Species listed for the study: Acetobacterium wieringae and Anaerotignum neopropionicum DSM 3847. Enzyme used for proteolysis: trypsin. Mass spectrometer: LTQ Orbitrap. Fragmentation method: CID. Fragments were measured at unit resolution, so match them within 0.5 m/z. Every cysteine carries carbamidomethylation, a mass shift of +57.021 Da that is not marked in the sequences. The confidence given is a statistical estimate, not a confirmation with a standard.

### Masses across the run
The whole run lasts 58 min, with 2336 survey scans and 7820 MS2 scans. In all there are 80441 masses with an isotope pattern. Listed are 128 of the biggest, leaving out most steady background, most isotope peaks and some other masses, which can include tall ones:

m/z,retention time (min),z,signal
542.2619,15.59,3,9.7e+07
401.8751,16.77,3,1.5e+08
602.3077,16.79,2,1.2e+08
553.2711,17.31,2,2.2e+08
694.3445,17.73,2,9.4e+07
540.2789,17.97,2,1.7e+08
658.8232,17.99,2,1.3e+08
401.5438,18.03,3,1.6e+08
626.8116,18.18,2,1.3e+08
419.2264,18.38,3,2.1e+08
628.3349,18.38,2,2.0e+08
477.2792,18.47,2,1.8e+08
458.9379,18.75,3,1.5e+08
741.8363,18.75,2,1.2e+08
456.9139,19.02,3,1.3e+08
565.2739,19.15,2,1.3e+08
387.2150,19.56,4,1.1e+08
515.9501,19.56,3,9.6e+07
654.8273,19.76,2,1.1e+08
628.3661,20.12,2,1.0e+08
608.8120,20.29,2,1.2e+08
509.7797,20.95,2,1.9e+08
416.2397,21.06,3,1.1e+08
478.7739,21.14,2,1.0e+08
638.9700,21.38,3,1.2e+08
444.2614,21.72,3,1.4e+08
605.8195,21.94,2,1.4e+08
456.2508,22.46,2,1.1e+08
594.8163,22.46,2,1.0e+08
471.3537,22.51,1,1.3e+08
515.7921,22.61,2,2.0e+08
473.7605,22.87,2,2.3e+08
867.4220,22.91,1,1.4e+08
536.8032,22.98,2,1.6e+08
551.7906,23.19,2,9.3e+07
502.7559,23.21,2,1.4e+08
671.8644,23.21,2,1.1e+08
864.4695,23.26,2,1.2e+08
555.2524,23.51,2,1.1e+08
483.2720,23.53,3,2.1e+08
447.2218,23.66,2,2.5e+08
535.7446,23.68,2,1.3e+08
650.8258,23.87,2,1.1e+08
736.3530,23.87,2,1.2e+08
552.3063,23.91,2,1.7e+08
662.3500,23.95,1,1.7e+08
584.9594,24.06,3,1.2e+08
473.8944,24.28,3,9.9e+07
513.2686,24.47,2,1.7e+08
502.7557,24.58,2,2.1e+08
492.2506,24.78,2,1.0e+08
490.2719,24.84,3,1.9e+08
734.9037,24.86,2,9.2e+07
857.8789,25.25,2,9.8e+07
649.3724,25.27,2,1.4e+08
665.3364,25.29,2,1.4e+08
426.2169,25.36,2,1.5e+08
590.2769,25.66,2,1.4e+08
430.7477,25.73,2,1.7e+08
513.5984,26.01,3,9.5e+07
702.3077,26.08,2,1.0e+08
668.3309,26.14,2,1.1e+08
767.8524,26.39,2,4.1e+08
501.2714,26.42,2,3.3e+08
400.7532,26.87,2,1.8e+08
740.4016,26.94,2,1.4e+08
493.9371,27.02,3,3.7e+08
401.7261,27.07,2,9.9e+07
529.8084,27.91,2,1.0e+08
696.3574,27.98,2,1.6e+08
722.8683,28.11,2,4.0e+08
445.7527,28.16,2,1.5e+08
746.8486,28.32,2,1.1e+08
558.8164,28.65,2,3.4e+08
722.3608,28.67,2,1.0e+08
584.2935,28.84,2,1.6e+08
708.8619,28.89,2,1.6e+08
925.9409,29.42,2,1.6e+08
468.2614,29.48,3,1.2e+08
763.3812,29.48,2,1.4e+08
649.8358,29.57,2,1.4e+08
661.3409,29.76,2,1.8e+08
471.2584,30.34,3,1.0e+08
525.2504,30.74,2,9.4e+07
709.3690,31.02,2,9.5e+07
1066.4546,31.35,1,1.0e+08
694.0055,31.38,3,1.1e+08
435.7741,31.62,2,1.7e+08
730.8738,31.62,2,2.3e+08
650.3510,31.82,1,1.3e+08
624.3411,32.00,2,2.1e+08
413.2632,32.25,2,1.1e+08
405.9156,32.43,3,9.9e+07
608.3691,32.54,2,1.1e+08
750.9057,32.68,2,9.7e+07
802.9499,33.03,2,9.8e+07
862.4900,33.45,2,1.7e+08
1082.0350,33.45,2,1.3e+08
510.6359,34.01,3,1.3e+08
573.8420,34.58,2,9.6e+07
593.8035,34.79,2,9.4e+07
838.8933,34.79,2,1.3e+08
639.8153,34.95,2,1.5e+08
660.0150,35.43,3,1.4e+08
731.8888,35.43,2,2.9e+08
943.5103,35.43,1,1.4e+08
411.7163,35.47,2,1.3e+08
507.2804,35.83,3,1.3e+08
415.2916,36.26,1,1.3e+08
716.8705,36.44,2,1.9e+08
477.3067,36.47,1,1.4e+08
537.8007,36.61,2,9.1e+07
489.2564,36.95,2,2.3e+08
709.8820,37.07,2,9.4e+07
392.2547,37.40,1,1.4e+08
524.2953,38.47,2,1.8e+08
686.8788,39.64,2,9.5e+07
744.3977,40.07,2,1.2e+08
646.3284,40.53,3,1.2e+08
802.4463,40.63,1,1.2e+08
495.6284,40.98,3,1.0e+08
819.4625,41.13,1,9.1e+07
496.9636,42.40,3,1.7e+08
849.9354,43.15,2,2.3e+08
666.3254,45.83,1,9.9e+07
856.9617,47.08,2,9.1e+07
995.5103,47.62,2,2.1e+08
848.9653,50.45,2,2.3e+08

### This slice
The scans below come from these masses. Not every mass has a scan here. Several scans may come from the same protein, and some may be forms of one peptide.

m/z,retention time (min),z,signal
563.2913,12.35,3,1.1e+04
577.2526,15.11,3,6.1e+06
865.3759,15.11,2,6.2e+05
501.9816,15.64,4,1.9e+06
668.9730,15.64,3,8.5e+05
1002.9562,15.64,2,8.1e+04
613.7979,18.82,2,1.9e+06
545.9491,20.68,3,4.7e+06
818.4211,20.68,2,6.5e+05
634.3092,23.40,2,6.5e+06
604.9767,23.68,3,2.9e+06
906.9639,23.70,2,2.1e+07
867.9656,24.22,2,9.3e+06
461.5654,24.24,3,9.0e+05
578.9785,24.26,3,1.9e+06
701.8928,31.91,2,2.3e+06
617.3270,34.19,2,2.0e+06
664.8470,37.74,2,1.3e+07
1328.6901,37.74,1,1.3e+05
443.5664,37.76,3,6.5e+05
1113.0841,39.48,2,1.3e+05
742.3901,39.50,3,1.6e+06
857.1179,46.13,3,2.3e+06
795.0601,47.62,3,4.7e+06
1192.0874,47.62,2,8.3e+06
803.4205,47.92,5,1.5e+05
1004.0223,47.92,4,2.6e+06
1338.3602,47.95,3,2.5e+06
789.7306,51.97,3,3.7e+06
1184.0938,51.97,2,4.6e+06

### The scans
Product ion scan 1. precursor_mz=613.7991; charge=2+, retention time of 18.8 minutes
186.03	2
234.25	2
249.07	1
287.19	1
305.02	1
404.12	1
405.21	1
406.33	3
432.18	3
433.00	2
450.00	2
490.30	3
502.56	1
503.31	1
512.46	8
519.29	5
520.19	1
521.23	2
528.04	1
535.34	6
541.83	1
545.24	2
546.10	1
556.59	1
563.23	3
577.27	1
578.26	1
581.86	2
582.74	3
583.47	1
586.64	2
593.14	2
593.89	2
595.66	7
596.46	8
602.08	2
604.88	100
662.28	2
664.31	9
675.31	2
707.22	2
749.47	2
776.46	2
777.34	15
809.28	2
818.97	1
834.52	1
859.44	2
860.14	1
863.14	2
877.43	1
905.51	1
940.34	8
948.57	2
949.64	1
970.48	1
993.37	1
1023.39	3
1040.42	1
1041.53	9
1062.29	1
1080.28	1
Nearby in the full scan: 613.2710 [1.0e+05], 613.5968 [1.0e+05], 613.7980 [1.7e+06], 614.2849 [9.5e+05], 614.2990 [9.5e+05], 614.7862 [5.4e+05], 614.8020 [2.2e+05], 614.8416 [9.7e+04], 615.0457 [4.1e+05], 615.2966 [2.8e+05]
Fragment annotation: 234.25 (y2) | 406.33 (y4) | 432.18 (b4-H2O) | 450.00 (b4) | 512.46 (y9-H2O++) | 521.23 (y9++) | 563.23 (b5) | 604.88 (prec-H2O++) | 664.31 (y6) | 777.34 (y7) | 940.34 (y8) | 1023.39 (y9-H2O) | 1041.53 (y9)
Rank 1: ANTYLEETASK
Est. probability: 99%
Protein: Endoglucanase (CLNEO_25840, A0A136WC24, Anaerotignum neopropionicum)

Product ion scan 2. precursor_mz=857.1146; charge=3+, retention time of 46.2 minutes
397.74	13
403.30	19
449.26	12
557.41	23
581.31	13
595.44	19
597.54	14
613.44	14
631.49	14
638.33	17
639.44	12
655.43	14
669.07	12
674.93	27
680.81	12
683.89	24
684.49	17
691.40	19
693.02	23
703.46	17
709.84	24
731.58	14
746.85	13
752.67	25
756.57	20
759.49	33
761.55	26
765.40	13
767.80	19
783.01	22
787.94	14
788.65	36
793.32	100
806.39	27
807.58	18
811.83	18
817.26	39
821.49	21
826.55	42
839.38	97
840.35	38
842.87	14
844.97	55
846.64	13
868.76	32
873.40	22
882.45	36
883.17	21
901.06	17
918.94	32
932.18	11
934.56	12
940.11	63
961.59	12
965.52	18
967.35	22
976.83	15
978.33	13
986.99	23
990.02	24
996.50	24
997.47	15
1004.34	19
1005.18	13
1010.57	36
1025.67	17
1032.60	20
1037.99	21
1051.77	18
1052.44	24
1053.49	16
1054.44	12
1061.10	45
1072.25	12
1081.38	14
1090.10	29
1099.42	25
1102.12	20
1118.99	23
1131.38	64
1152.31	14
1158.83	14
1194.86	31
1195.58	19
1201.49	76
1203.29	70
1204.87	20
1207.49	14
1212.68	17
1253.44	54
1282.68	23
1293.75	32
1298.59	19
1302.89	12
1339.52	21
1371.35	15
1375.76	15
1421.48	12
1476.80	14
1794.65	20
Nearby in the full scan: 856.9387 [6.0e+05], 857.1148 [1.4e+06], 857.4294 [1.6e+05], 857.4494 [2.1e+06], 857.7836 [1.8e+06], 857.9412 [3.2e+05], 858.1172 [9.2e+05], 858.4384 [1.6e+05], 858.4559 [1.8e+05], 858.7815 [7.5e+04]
Fragment annotation: 449.26 (y5) | 674.93 (b14-H2O++) | 683.89 (b14++) | 691.40 (y7) | 703.46 (b15-H2O++) | 806.39 (y8) | 839.38 (b9) | 840.35 (b9 isotope) | 882.45 (b18++) | 940.11 (b19++) | 1004.34 (b20++) | 1032.60 (y10) | 1037.99 (y21++) | 1061.10 (b21++) | 1201.49 (y24++) | 1203.29 (y12 or b25-H2O++) | 1253.44 (b13)
Rank 1: PATKPLSGSDAVEIGNLLDEIGTGSK
Est. probability: 99%
Protein: Flagellar hook-associated protein 2 (FXB42_08965, A0A5D0WPJ0, Acetobacterium wieringae)

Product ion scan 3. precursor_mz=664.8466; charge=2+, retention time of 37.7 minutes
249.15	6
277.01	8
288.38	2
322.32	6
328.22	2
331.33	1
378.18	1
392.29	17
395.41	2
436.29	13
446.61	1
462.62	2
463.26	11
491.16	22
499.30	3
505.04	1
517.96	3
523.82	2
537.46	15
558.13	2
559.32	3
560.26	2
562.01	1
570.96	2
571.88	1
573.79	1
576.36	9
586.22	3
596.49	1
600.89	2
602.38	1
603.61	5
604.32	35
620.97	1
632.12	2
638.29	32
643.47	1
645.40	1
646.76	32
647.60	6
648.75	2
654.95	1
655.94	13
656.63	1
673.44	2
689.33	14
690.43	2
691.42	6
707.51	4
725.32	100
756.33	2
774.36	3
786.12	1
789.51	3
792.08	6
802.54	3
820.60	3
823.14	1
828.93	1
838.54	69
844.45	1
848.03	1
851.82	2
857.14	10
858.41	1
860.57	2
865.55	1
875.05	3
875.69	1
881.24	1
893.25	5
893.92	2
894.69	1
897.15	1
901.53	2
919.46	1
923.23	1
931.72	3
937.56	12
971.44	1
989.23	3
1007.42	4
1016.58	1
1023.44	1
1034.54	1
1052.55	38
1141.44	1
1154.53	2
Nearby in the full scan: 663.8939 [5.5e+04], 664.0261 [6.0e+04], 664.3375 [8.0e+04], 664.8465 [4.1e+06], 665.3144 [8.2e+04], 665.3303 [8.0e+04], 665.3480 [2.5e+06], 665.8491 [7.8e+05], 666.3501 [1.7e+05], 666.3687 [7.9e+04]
Fragment annotation: 249.15 (a2) | 277.01 (b2) | 322.32 (y2) | 392.29 (b3) | 436.29 (y3) | 463.26 (a4) | 491.16 (b4) | 537.46 (y4) | 576.36 (a5) | 586.22 (b5-H2O) | 604.32 (b5) | 638.29 (y5) | 655.94 (prec-H2O++) | 673.44 (b6-H2O) | 691.42 (b6) | 707.51 (y6-H2O) | 725.32 (y6) | 774.36 (b7-H2O) | 820.60 (y7-H2O) | 838.54 (y7) | 937.56 (y8) | 1007.42 (b9) | 1052.55 (y9) | 1154.53 (b10)
Rank 1: YLDVLSTTNFR
Est. probability: 99%
Protein: Flagellar hook-associated protein 2 (FXB42_08965, A0A5D0WPJ0, Acetobacterium wieringae)

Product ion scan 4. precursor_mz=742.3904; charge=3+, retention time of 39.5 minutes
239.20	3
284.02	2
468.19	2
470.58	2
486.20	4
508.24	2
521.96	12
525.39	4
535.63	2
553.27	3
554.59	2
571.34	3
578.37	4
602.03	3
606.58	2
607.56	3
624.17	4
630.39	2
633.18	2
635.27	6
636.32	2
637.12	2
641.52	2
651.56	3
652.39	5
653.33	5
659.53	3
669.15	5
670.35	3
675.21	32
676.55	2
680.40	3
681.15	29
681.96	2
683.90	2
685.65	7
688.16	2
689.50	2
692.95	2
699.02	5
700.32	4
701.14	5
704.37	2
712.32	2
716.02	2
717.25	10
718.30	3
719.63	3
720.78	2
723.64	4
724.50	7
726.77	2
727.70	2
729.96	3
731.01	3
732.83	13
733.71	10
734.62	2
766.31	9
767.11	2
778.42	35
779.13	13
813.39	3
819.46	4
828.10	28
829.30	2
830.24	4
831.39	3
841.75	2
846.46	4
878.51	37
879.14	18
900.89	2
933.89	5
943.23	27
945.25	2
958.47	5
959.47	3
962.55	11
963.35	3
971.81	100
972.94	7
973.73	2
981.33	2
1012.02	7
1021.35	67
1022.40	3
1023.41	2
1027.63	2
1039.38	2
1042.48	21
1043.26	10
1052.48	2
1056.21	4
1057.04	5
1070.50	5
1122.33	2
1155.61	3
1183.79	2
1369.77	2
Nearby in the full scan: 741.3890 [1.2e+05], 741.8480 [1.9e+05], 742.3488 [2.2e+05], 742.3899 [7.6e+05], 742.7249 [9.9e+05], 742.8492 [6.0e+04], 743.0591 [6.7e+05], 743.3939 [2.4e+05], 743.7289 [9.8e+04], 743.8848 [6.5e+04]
Fragment annotation: 521.96 (y8++) | 553.27 (b6-H2O) | 571.34 (b6) | 652.39 (b7-H2O) | 675.21 (y18-H2O+++) | 681.15 (y18+++) | 700.32 (y5-H2O) | 778.42 (y13++) | 828.10 (y14++) | 846.46 (y6) | 878.51 (y15++) | 943.23 (y16++) | 962.55 (y17-H2O++) | 971.81 (y17++) | 1021.35 (y18++) | 1042.48 (y8) | 1070.50 (b11) | 1155.61 (y9) | 1183.79 (b12) | 1369.77 (y11)
Rank 1: LAVGETVADTLLPVQNEYHR
Est. probability: 99%
Protein: Tryptophan--tRNA ligase (trpS, A0A1F2PG77, Acetobacterium wieringae)

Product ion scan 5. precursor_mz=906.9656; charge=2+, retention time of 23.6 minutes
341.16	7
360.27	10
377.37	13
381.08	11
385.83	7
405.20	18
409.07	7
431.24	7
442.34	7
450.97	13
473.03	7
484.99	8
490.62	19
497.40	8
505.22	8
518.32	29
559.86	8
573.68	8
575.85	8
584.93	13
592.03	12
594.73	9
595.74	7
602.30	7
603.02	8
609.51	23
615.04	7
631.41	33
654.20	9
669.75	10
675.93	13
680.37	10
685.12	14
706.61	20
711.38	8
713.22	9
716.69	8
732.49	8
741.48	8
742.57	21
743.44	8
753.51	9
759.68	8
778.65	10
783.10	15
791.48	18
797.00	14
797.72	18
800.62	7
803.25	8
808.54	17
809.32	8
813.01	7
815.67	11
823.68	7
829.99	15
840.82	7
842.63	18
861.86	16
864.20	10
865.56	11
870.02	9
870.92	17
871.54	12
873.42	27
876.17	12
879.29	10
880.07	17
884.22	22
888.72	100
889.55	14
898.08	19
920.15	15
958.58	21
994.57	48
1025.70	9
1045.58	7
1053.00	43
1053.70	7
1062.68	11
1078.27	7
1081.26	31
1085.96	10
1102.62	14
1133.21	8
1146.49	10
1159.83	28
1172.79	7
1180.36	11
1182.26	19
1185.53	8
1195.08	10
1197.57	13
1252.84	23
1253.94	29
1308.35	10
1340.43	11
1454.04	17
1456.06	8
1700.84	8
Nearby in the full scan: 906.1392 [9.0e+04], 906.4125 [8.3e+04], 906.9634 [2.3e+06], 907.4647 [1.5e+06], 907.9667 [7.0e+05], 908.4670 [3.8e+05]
Fragment annotation: 341.16 (b4-H2O) | 473.03 (b5) | 505.22 (y5) | 631.41 (b7) | 732.49 (b8) | 871.54 (y18++) | 898.08 (prec-H2O++) | 994.57 (y10) | 1081.26 (y11)
Rank 1: ATSVNSATSTSTLSSLSAK
Est. probability: 99%
Protein: Flagellar hook-associated protein 2 (FXB42_08965, A0A5D0WPJ0, Acetobacterium wieringae)

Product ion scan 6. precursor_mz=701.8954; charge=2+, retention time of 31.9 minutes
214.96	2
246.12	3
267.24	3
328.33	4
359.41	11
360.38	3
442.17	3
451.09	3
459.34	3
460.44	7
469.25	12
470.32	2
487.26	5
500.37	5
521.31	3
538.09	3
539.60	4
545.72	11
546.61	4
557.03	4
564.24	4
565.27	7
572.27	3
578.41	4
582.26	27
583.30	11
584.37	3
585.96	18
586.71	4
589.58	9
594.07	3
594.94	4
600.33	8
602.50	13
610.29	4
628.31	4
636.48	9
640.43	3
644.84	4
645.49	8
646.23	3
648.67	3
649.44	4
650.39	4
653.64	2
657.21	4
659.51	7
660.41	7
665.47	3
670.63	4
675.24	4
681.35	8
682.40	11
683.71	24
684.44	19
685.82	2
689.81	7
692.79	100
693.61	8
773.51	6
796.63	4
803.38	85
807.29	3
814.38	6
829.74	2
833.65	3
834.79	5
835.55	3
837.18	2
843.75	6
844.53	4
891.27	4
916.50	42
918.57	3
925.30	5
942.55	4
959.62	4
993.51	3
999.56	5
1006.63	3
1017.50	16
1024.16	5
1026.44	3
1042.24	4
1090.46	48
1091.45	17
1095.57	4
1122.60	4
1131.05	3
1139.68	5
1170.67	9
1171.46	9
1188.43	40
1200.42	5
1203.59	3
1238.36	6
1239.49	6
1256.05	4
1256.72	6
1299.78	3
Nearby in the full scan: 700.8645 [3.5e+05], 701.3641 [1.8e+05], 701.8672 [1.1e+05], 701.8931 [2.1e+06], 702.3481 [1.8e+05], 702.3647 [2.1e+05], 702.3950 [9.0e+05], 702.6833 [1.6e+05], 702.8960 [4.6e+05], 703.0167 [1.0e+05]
Fragment annotation: 214.96 (b2) | 246.12 (y2) | 359.41 (y3) | 360.38 (y3 isotope) | 460.44 (y4) | 469.25 (b5-H2O) | 487.26 (b5) | 582.26 (b6-H2O) | 585.96 (y11-H2O++) | 589.58 (y5) | 600.33 (b6) | 636.48 (y12-H2O++) | 645.49 (y12++) | 681.35 (b7-H2O) | 682.40 (b7-NH3) | 692.79 (prec-H2O++) | 803.38 (y7) | 814.38 (b8) | 916.50 (y8) | 999.56 (y9-H2O) | 1017.50 (y9) | 1026.44 (b10-H2O) | 1170.67 (y11-H2O) | 1171.46 (y11-NH3) | 1188.43 (y11) | 1256.72 (b12)
Rank 1: LTGNTIVDETLVK
Est. probability: 99%
Protein: Endoglucanase (CLNEO_25840, A0A136WC24, Anaerotignum neopropionicum)

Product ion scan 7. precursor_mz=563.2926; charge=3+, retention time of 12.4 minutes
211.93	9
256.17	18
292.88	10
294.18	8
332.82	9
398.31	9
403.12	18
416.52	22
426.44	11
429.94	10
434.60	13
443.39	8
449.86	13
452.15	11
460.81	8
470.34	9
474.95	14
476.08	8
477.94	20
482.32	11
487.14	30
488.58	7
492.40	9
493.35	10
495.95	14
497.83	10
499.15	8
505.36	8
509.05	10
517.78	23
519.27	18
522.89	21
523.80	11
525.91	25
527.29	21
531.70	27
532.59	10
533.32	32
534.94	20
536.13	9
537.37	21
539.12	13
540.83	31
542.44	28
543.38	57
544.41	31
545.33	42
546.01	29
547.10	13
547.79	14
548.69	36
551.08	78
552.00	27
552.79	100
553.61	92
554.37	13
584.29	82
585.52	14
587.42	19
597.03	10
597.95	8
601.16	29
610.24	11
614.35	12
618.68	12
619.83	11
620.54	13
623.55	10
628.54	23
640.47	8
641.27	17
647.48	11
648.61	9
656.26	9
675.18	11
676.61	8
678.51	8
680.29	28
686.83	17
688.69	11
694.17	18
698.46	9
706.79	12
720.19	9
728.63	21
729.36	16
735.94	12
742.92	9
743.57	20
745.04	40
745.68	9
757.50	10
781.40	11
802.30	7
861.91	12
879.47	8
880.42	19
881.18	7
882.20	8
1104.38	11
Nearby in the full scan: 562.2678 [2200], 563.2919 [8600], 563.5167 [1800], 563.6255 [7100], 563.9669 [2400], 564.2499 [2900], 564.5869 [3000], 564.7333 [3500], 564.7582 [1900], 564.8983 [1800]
Fragment annotation: none
Rank 1: unknown

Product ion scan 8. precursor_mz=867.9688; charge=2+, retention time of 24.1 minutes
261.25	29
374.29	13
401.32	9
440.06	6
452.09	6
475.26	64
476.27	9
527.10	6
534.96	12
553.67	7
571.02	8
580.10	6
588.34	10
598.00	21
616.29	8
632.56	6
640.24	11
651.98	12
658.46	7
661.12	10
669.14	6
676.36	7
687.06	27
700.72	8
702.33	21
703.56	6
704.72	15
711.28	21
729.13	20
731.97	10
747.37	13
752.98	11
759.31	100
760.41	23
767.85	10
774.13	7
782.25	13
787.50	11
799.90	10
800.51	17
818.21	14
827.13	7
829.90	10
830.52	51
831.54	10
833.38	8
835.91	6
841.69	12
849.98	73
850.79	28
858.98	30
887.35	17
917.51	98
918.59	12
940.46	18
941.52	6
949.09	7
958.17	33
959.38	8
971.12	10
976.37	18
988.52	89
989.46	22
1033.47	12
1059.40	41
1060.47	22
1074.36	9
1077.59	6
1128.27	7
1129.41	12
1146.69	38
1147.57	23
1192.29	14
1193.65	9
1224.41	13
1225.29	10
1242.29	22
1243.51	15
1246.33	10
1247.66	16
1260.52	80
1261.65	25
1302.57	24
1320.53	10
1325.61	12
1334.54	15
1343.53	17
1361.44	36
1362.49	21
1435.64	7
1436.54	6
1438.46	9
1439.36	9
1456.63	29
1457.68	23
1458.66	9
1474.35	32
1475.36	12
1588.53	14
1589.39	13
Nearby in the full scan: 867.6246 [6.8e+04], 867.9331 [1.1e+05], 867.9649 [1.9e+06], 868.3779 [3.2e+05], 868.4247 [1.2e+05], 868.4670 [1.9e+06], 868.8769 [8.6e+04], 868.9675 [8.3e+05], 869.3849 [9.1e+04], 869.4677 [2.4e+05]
Fragment annotation: 261.25 (y2) | 374.29 (y3) | 401.32 (b4) | 475.26 (y4) | 476.27 (y4 isotope) | 588.34 (y5) | 658.46 (b7-H2O) | 676.36 (b7) | 702.33 (y6) | 747.37 (b8) | 759.31 (y7) | 760.41 (y7 isotope) | 767.85 (y16++) | 800.51 (b9-H2O) | 818.21 (b9) | 830.52 (y8) | 831.54 (y8 isotope) | 858.98 (prec-H2O++) | 887.35 (b10-H2O) | 917.51 (y9) | 918.59 (y9 isotope) | 976.37 (b11) | 988.52 (y10) | 989.46 (y10 isotope) | 1033.47 (b12) | 1059.40 (y11) | 1060.47 (y11 isotope) | 1146.69 (y12) | 1247.66 (y13) | 1260.52 (b14) | 1261.65 (b14 isotope) | 1334.54 (y14) | 1343.53 (b15-H2O) | 1361.44 (b15) | 1362.49 (b15 isotope) | 1435.64 (y15) | 1436.54 (y15 isotope) | 1456.63 (b16-H2O)
Rank 1: ISVTSTSAASAGNITINK
Est. probability: 99%
Protein: Flagellar hook-associated protein 2 (FXB42_08965, A0A5D0WPJ0, Acetobacterium wieringae)

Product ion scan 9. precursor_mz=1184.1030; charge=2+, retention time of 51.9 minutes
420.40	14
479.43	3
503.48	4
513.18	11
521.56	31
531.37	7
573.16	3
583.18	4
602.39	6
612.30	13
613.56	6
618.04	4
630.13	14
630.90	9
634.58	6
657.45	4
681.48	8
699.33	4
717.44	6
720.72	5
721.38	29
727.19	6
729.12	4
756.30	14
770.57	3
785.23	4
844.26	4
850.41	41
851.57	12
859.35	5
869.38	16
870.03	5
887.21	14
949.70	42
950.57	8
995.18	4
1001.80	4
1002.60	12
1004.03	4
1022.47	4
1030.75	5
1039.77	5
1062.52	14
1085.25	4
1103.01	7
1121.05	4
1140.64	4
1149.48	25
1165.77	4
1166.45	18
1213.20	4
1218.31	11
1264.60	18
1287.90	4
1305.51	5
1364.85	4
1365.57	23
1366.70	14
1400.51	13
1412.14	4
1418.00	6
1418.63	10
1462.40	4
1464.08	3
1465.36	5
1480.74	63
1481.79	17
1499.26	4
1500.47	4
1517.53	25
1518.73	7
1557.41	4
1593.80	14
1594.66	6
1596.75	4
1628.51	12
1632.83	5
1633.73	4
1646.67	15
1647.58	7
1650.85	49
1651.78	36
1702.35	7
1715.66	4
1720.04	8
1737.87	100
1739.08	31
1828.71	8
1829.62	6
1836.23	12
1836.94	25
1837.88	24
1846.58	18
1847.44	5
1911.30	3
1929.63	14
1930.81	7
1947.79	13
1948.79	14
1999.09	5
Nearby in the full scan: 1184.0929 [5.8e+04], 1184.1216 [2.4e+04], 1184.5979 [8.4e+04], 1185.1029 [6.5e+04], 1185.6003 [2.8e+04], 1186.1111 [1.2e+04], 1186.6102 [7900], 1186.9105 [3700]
Fragment annotation: 420.40 (y4) | 513.18 (b6-H2O) | 521.56 (y5) | 531.37 (b6) | 602.39 (a7) | 612.30 (b7-H2O) | 630.13 (b7) | 699.33 (b8-H2O) | 717.44 (b8) | 721.38 (y7) | 756.30 (b9-H2O) | 850.41 (y8) | 851.57 (y8 isotope) | 859.35 (a10) | 869.38 (b10-H2O or y17++) | 887.21 (b10) | 949.70 (y9) | 950.57 (y9 isotope) | 1002.60 (b11) | 1004.03 (y20++) | 1062.52 (y10) | 1149.48 (y11) | 1218.31 (b13) | 1264.60 (y12) | 1305.51 (b14) | 1365.57 (y13) | 1366.70 (y13 isotope) | 1400.51 (b15-H2O) | 1418.63 (b15) | 1480.74 (y14) | 1481.79 (y14 isotope) | 1517.53 (b16) | 1593.80 (y15) | 1594.66 (y15 isotope) | 1632.83 (y16-H2O) | 1646.67 (b17) | 1647.58 (b17 isotope) | 1650.85 (y16) | 1651.78 (y16 isotope) | 1715.66 (b18-H2O) | 1737.87 (y17) | 1836.94 (y18) | 1837.88 (y18 isotope) | 1947.79 (b20) | 1948.79 (b20 isotope)
Rank 1: TGMAGLVSGLDTDSLVESLTSASR
Est. probability: 90%
Protein: Flagellar hook-associated protein 2 (FXB42_08965, A0A5D0WPJ0, Acetobacterium wieringae)

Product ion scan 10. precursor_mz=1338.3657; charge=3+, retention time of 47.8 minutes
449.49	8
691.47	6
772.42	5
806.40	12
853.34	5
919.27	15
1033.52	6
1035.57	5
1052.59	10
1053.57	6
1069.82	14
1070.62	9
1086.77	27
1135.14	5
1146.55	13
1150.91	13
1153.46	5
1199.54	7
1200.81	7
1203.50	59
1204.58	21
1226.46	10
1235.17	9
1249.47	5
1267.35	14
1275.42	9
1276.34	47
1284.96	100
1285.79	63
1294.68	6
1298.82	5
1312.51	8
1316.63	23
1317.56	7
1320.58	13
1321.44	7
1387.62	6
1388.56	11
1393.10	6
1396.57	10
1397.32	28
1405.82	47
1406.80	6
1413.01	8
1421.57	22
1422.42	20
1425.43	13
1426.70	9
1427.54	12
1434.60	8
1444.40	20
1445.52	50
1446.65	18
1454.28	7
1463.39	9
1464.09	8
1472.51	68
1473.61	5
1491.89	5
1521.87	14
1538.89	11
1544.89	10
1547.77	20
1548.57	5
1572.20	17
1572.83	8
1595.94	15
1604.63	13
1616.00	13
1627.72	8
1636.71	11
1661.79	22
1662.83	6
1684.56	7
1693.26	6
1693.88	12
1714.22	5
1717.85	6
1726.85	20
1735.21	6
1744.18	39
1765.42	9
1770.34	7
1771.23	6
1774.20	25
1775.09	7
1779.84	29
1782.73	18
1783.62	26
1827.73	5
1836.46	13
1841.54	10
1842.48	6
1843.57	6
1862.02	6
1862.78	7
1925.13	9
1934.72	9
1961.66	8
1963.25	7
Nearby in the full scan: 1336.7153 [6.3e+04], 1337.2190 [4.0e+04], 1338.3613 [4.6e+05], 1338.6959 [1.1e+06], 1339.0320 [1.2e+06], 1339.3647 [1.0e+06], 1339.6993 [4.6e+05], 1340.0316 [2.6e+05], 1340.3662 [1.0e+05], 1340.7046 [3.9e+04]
Against scan 2, the neutral mass is about 1443.75 Da heavier. The peaks in common include scan 2's y8. Shifted by that mass, divided by the ion's charge: that scan's b14++ to 1405.82 (b28++ here), b18++ to 1604.63 (b32++ here), b19++ to 1661.79 (b33++ here), b21++ to 1782.73 (b35++ here).
Fragment annotation: 806.40 (y8) | 853.34 (b8-NH3) | 919.27 (y9) | 1069.82 (b21++) | 1086.77 (y22++) | 1146.55 (y11) | 1150.91 (y23++) | 1153.46 (b11-H2O) | 1199.54 (b24++) | 1203.50 (y12) | 1204.58 (y12 isotope) | 1235.17 (b25++) | 1284.96 (y26++ or b26++) | 1312.51 (b13-NH3) | 1316.63 (y13) | 1317.56 (y13 isotope) | 1393.10 (y28++) | 1396.57 (b28-H2O++) | 1405.82 (b28++) | 1421.57 (y29++) | 1427.54 (b14-NH3 or y14-H2O) | 1434.60 (b29++) | 1444.40 (b14) | 1445.52 (y14) | 1446.65 (y14 isotope) | 1472.51 (y30++) | 1521.87 (y31++) | 1538.89 (b31-H2O++) | 1544.89 (y15) | 1547.77 (b31++) | 1572.20 (y32++) | 1604.63 (b32++) | 1636.71 (y33++) | 1661.79 (b33++) | 1693.26 (y34++) | 1726.85 (b34++) | 1744.18 (y35++) | 1770.34 (y36-H2O++) | 1779.84 (y36++) | 1782.73 (b35++) | 1862.02 (b37++) | 1961.66 (y20)
Rank 1: ITQLATNQTVTGTDPATKPLSGSDAVEIGNLLDEIGTGSK
Est. probability: 99%
Protein: Flagellar hook-associated protein 2 (FXB42_08965, A0A5D0WPJ0, Acetobacterium wieringae)

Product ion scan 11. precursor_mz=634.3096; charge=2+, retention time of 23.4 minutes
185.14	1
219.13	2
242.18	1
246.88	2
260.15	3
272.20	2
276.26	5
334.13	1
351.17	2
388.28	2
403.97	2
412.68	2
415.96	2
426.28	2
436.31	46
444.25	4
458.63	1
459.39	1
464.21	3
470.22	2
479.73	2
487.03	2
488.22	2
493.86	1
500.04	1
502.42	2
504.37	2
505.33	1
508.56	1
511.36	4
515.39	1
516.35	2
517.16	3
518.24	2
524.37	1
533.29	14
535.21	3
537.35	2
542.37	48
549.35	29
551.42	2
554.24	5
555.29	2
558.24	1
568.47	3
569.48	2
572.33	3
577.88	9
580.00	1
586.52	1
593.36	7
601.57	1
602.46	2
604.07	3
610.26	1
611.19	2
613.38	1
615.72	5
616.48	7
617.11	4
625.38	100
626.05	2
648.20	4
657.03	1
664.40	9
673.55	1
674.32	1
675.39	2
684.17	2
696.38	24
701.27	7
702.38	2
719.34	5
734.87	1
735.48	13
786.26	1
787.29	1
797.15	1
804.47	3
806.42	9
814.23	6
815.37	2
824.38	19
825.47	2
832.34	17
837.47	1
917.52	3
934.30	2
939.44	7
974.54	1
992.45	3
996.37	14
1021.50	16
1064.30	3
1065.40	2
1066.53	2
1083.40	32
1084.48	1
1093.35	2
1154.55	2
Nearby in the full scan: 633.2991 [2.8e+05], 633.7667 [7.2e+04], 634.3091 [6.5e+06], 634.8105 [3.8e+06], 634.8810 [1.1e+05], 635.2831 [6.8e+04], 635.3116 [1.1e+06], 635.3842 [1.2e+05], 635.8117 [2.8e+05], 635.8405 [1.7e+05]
Fragment annotation: 272.20 (b3) | 276.26 (y2) | 412.68 (y6++) | 426.28 (b5-H2O) | 436.31 (y3) | 444.25 (b5) | 470.22 (y7++) | 533.29 (y9-H2O++) | 542.37 (y9++) | 549.35 (y4) | 554.24 (b6-H2O) | 572.33 (b6) | 577.88 (y10++) | 625.38 (prec-H2O++) | 696.38 (y5) | 701.27 (b7-H2O) | 719.34 (b7) | 804.47 (a8) | 806.42 (y6-H2O) | 824.38 (y6) | 825.47 (y6 isotope) | 832.34 (b8) | 939.44 (y7) | 992.45 (b9) | 996.37 (y8) | 1083.40 (y9) | 1084.48 (y9 isotope) | 1154.55 (y10)
Rank 1: IASGDQFICTR
Est. probability: 99%
Protein: adenosylhomocysteine nucleosidase (mtnN, A0A136WBE5, Anaerotignum neopropionicum)

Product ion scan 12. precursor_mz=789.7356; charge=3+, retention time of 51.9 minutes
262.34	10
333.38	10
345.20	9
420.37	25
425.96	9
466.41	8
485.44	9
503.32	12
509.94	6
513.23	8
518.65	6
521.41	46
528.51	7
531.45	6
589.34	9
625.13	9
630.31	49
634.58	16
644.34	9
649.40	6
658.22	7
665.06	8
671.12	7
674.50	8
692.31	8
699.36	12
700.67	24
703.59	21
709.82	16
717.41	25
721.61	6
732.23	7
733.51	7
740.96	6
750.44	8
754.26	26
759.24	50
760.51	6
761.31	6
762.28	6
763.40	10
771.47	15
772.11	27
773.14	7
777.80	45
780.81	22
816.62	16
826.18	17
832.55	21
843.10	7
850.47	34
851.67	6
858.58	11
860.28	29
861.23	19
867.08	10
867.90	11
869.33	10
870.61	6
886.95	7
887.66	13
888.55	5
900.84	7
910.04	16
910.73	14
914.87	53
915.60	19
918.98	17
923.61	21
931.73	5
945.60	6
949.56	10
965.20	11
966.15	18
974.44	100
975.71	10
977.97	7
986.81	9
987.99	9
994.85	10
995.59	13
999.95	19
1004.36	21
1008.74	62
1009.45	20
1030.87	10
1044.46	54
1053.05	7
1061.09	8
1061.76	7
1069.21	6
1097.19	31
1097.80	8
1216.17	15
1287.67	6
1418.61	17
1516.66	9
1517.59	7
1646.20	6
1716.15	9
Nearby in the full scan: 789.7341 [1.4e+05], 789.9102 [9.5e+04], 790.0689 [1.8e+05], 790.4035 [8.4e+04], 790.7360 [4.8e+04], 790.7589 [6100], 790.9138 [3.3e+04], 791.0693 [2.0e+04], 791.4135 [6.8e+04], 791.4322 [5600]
Same neutral mass as scan 9, at another charge and at about the same time. Shared peaks include scan 9's b10, b15, y4, y5, y7, y8, y9 and y20++.
Fragment annotation: 262.34 (y2) | 333.38 (y3) | 420.37 (y4) | 425.96 (y8++) | 503.32 (y5-H2O or a6) | 513.23 (b6-H2O) | 521.41 (y5) | 531.45 (b6) | 630.31 (b7) | 634.58 (y6) | 644.34 (b14-H2O++) | 674.50 (y13-H2O++) | 699.36 (b8-H2O) | 709.82 (b15++) | 717.41 (b8) | 721.61 (y7) | 740.96 (y14++) | 750.44 (b16-H2O++) | 759.24 (b16++) | 826.18 (y16++) | 832.55 (y8-H2O) | 850.47 (y8) | 851.67 (y8 isotope) | 858.58 (b18-H2O++) | 867.90 (b18++) | 869.33 (y17++ or b10-H2O) | 887.66 (b10) | 888.55 (b10 isotope) | 910.04 (y18-H2O++) | 914.87 (b19-H2O++) | 918.98 (y18++) | 949.56 (y9) | 974.44 (b20++) | 975.71 (y19++) | 1004.36 (y20++) | 1097.19 (b23++) | 1287.67 (b14-H2O) | 1418.61 (b15)
Rank 1: TGMAGLVSGLDTDSLVESLTSASR
Est. probability: 90%
Protein: Flagellar hook-associated protein 2 (FXB42_08965, A0A5D0WPJ0, Acetobacterium wieringae)

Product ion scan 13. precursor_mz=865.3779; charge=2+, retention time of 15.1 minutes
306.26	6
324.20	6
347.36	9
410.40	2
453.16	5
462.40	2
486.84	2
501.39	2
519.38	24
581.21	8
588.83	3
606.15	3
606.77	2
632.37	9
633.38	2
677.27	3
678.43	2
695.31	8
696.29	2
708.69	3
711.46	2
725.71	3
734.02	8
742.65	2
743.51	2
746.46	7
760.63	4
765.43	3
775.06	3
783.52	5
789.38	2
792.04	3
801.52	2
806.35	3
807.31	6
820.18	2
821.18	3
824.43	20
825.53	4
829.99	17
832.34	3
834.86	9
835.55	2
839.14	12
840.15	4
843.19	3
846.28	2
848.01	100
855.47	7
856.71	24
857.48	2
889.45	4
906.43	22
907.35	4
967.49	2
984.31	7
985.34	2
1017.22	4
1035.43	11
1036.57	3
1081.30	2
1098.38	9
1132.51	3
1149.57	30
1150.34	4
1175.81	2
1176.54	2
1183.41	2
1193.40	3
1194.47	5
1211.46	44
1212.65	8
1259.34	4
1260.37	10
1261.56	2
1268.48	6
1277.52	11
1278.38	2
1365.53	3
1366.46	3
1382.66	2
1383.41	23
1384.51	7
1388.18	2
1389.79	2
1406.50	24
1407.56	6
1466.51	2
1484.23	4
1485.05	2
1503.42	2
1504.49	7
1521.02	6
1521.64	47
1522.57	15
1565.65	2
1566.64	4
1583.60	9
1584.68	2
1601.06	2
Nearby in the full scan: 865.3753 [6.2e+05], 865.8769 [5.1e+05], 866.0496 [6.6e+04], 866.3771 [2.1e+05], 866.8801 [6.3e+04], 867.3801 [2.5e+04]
Fragment annotation: 306.26 (b3-H2O) | 324.20 (b3) | 347.36 (y3) | 453.16 (b4) | 519.38 (y5) | 581.21 (b5) | 632.37 (y6) | 633.38 (y6 isotope) | 677.27 (b6-H2O) | 695.31 (b6) | 696.29 (b6 isotope) | 746.46 (y7) | 806.35 (b7-H2O) | 807.31 (b7-NH3) | 824.43 (b7) | 825.53 (b7 isotope) | 829.99 (y14++) | 889.45 (y8-NH3) | 906.43 (y8) | 907.35 (y8 isotope) | 984.31 (b8) | 985.34 (b8 isotope) | 1035.43 (y9) | 1036.57 (y9 isotope) | 1081.30 (b9-NH3) | 1098.38 (b9) | 1132.51 (y10-NH3) | 1149.57 (y10) | 1193.40 (b10-H2O) | 1194.47 (b10-NH3) | 1211.46 (b10) | 1212.65 (b10 isotope) | 1268.48 (b11) | 1277.52 (y11) | 1278.38 (y11 isotope) | 1365.53 (b12-H2O) | 1366.46 (b12-NH3) | 1383.41 (b12) | 1384.51 (b12 isotope) | 1406.50 (y12) | 1407.56 (y12 isotope) | 1466.51 (b13-H2O) | 1521.64 (y13) | 1522.57 (y13 isotope) | 1565.65 (b14-H2O) | 1566.64 (b14-NH3) | 1583.60 (b14) | 1584.68 (b14 isotope)
Rank 1: AHDEQNECNIGDTVK
Est. probability: 99%
Protein: Small ribosomal subunit protein uS17 (rpsQ, A0A1F2PMA3, Acetobacterium wieringae)

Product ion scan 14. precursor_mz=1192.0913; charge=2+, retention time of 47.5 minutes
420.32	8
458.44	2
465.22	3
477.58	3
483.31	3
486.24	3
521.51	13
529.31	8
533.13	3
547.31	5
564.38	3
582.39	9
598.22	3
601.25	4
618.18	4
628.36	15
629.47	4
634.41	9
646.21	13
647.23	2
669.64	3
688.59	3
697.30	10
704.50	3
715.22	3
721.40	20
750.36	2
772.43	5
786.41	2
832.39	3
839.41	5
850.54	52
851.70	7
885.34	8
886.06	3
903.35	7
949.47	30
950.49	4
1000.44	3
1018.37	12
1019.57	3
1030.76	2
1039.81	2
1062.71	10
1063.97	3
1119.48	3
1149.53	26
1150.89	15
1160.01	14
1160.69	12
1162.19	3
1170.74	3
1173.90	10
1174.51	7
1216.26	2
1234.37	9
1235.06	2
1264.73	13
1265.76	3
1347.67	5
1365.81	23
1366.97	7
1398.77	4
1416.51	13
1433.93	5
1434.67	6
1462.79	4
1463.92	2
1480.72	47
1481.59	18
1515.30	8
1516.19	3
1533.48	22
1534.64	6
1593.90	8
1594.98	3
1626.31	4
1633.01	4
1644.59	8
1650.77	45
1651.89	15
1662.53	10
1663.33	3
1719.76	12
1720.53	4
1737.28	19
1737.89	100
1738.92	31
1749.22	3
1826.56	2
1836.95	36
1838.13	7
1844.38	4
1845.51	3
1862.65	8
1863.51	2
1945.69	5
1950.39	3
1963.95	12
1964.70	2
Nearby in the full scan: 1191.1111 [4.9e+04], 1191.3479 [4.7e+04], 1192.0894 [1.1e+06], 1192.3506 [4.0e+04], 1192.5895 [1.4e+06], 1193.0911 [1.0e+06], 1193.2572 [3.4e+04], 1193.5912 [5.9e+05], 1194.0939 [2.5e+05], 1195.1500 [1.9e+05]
Against scan 9, the neutral mass is about 15.98 Da heavier. The peaks in common include scan 9's y11, y12, y13, y14, y15, y16, y17 and y18. Shifted by that mass: that scan's b6 to 547.31, b7 to 646.21, b10 to 903.35, b11 to 1018.37, b13 to 1234.37.
Fragment annotation: 420.32 (y4) | 521.51 (y5) | 529.31 (b6-H2O) | 547.31 (b6) | 628.36 (b7-H2O) | 629.47 (b7-H2O isotope) | 634.41 (y6) | 646.21 (b7) | 647.23 (b7 isotope) | 704.50 (y7-NH3) | 715.22 (b8-H2O) | 721.40 (y7) | 772.43 (b9-H2O) | 832.39 (y8-H2O) | 850.54 (y8) | 851.70 (y8 isotope) | 885.34 (b10-H2O) | 903.35 (b10) | 949.47 (y9) | 950.49 (y9 isotope) | 1000.44 (b11-H2O) | 1018.37 (b11) | 1019.57 (b11 isotope) | 1062.71 (y10) | 1119.48 (b12) | 1149.53 (y11) | 1234.37 (b13) | 1264.73 (y12) | 1265.76 (y12 isotope) | 1347.67 (y13-H2O) | 1365.81 (y13) | 1366.97 (y13 isotope) | 1416.51 (b15-H2O) | 1434.67 (b15) | 1462.79 (y14-H2O) | 1463.92 (y14-H2O isotope) | 1480.72 (y14) | 1481.59 (y14 isotope) | 1593.90 (y15) | 1594.98 (y15 isotope) | 1650.77 (y16) | 1651.89 (y16 isotope) | 1719.76 (y17-H2O) | 1737.89 (y17) | 1738.92 (y17 isotope) | 1836.95 (y18) | 1838.13 (y18 isotope) | 1963.95 (b20)
Rank 1: TGM(ox)AGLVSGLDTDSLVESLTSASR
Est. probability: 99%
Protein: Flagellar hook-associated protein 2 (FXB42_08965, A0A5D0WPJ0, Acetobacterium wieringae)

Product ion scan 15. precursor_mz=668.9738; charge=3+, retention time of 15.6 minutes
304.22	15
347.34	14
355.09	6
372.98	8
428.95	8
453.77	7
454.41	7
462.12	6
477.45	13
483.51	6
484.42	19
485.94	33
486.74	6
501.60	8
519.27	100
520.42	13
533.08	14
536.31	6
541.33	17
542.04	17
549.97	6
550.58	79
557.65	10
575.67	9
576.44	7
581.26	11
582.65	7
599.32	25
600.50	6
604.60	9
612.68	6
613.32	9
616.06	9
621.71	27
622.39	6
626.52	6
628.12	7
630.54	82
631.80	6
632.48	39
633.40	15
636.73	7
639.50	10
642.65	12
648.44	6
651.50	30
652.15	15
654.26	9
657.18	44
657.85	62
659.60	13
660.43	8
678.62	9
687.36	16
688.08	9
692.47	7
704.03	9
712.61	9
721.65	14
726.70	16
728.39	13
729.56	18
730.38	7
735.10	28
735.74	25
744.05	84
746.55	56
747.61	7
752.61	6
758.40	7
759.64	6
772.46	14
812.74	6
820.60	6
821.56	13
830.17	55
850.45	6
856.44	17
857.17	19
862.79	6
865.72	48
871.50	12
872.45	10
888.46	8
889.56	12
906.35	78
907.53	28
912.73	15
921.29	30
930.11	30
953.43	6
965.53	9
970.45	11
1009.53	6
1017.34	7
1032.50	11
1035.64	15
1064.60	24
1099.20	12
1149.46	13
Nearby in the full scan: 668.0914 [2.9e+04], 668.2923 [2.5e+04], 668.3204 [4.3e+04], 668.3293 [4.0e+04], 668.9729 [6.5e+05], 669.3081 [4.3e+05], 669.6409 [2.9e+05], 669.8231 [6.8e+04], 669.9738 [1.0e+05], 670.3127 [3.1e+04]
Against scan 13, the neutral mass is about 275.16 Da heavier. The peaks in common include that scan's y5, y6, y7, y8, y9 and y10. Shifted by that mass: that scan's b3 to 599.32 (b5 here), b4 to 728.39 (b6 here), b5 to 856.44 (b7 here), b6 to 970.45 (b8 here).
Fragment annotation: 347.34 (y3 or b3) | 428.95 (b7++) | 453.77 (y8++) | 484.42 (b4) | 485.94 (b8++) | 519.27 (y5) | 520.42 (y5 isotope) | 550.58 (b9++) | 575.67 (y10++) | 599.32 (b5) | 600.50 (b5 isotope) | 630.54 (b10++) | 632.48 (y6) | 633.40 (y6 isotope) | 639.50 (y11++) | 687.36 (b11++) | 704.03 (y12++) | 728.39 (b6) | 744.05 (b12++) | 746.55 (y7) | 747.61 (y7 isotope) | 772.46 (b13++) | 830.17 (y14++ or b14++) | 856.44 (b7) | 865.72 (y15++) | 906.35 (y8) | 907.53 (y8 isotope) | 970.45 (b8) | 1035.64 (y9) | 1149.46 (y10)
Rank 1: FKAHDEQNECNIGDTVK
Est. probability: 99%
Protein: Small ribosomal subunit protein uS17 (rpsQ, A0A1F2PMA3, Acetobacterium wieringae)

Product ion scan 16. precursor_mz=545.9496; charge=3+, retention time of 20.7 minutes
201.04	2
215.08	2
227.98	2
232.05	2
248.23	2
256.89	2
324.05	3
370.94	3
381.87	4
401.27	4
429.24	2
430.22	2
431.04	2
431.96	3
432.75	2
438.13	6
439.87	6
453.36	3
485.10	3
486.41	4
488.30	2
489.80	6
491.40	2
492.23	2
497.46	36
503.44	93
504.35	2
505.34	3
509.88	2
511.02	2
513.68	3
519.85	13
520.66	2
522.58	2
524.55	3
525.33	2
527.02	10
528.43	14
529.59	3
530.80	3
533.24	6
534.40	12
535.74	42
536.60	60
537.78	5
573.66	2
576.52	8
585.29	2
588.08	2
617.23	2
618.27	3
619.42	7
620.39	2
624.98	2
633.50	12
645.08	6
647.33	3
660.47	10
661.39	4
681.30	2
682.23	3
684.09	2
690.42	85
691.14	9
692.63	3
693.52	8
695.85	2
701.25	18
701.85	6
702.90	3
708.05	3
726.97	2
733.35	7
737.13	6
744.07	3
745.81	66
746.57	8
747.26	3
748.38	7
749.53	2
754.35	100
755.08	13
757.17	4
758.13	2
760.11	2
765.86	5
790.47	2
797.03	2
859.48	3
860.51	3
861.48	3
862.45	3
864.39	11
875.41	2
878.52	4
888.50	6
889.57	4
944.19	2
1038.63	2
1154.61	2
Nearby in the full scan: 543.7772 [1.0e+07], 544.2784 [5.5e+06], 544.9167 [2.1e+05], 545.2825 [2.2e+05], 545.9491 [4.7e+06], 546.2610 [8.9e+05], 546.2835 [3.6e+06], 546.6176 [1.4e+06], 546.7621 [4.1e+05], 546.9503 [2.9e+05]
Fragment annotation: 485.10 (b5) | 503.44 (y13+++) | 519.85 (y9++) | 527.02 (y14+++) | 576.52 (y10++) | 633.50 (y11++) | 647.33 (y6) | 690.42 (y12++) | 745.81 (b14++) | 754.35 (y13++) | 1038.63 (y9)
Rank 1: GAQNNLYLDKDTVGK
Est. probability: 99%
Protein: Endoglucanase (CLNEO_25840, A0A136WC24, Anaerotignum neopropionicum)

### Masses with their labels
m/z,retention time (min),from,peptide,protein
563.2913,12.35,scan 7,unlabelled,-
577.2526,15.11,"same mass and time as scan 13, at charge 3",AHDEQNECNIGDTVK,rpsQ
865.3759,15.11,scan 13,AHDEQNECNIGDTVK,rpsQ
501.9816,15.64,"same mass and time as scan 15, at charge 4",FKAHDEQNECNIGDTVK,rpsQ
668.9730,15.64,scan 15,FKAHDEQNECNIGDTVK,rpsQ
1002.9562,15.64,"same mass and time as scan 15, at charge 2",FKAHDEQNECNIGDTVK,rpsQ
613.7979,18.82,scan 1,ANTYLEETASK,Endoglucanase (A0A136WC24)
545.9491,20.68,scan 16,GAQNNLYLDKDTVGK,Endoglucanase (A0A136WC24)
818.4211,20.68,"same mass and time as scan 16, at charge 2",GAQNNLYLDKDTVGK,Endoglucanase (A0A136WC24)
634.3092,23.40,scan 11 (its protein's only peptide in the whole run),IASGDQFICTR,mtnN (rests on one peptide)
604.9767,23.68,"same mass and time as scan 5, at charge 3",ATSVNSATSTSTLSSLSAK,Flagellar hook-associated protein 2 (A0A5D0WPJ0)
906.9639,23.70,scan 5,ATSVNSATSTSTLSSLSAK,Flagellar hook-associated protein 2 (A0A5D0WPJ0)
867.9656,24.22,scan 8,ISVTSTSAASAGNITINK,Flagellar hook-associated protein 2 (A0A5D0WPJ0)
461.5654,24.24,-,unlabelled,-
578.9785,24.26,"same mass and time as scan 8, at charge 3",ISVTSTSAASAGNITINK,Flagellar hook-associated protein 2 (A0A5D0WPJ0)
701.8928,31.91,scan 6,LTGNTIVDETLVK,Endoglucanase (A0A136WC24)
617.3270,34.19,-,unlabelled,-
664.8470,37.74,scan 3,YLDVLSTTNFR,Flagellar hook-associated protein 2 (A0A5D0WPJ0)
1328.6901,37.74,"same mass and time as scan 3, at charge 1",YLDVLSTTNFR,Flagellar hook-associated protein 2 (A0A5D0WPJ0)
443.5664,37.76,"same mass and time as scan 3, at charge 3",YLDVLSTTNFR,Flagellar hook-associated protein 2 (A0A5D0WPJ0)
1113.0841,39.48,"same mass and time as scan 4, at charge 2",LAVGETVADTLLPVQNEYHR,trpS
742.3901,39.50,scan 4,LAVGETVADTLLPVQNEYHR,trpS
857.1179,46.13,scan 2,PATKPLSGSDAVEIGNLLDEIGTGSK,Flagellar hook-associated protein 2 (A0A5D0WPJ0)
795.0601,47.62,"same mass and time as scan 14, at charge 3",TGM(ox)AGLVSGLDTDSLVESLTSASR,Flagellar hook-associated protein 2 (A0A5D0WPJ0)
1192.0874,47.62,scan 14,TGM(ox)AGLVSGLDTDSLVESLTSASR,Flagellar hook-associated protein 2 (A0A5D0WPJ0)
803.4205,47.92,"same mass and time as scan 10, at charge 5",ITQLATNQTVTGTDPATKPLSGSDAVEIGNLLDEIGTGSK,Flagellar hook-associated protein 2 (A0A5D0WPJ0)
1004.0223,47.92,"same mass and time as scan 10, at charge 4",ITQLATNQTVTGTDPATKPLSGSDAVEIGNLLDEIGTGSK,Flagellar hook-associated protein 2 (A0A5D0WPJ0)
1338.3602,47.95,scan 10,ITQLATNQTVTGTDPATKPLSGSDAVEIGNLLDEIGTGSK,Flagellar hook-associated protein 2 (A0A5D0WPJ0)
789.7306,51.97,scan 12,TGMAGLVSGLDTDSLVESLTSASR,Flagellar hook-associated protein 2 (A0A5D0WPJ0)
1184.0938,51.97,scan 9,TGMAGLVSGLDTDSLVESLTSASR,Flagellar hook-associated protein 2 (A0A5D0WPJ0)

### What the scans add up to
- Scans 1, 6 and 16: 3 peptides of Endoglucanase (CLNEO_25840, A0A136WC24, Anaerotignum neopropionicum). These scans cover residues 310-333 and 363-377 of its 1729 residues.
- Scans 2, 3, 5, 8, 9, 10, 12 and 14: 6 peptides of Flagellar hook-associated protein 2 (FXB42_08965, A0A5D0WPJ0, Acetobacterium wieringae). These scans cover residues 2-44, 78-88 and 105-162 of its 634 residues.
- Scans 13 and 15: 2 peptides of Small ribosomal subunit protein uS17 (rpsQ, A0A1F2PMA3, Acetobacterium wieringae). These scans cover residues 46-62 of its 85 residues.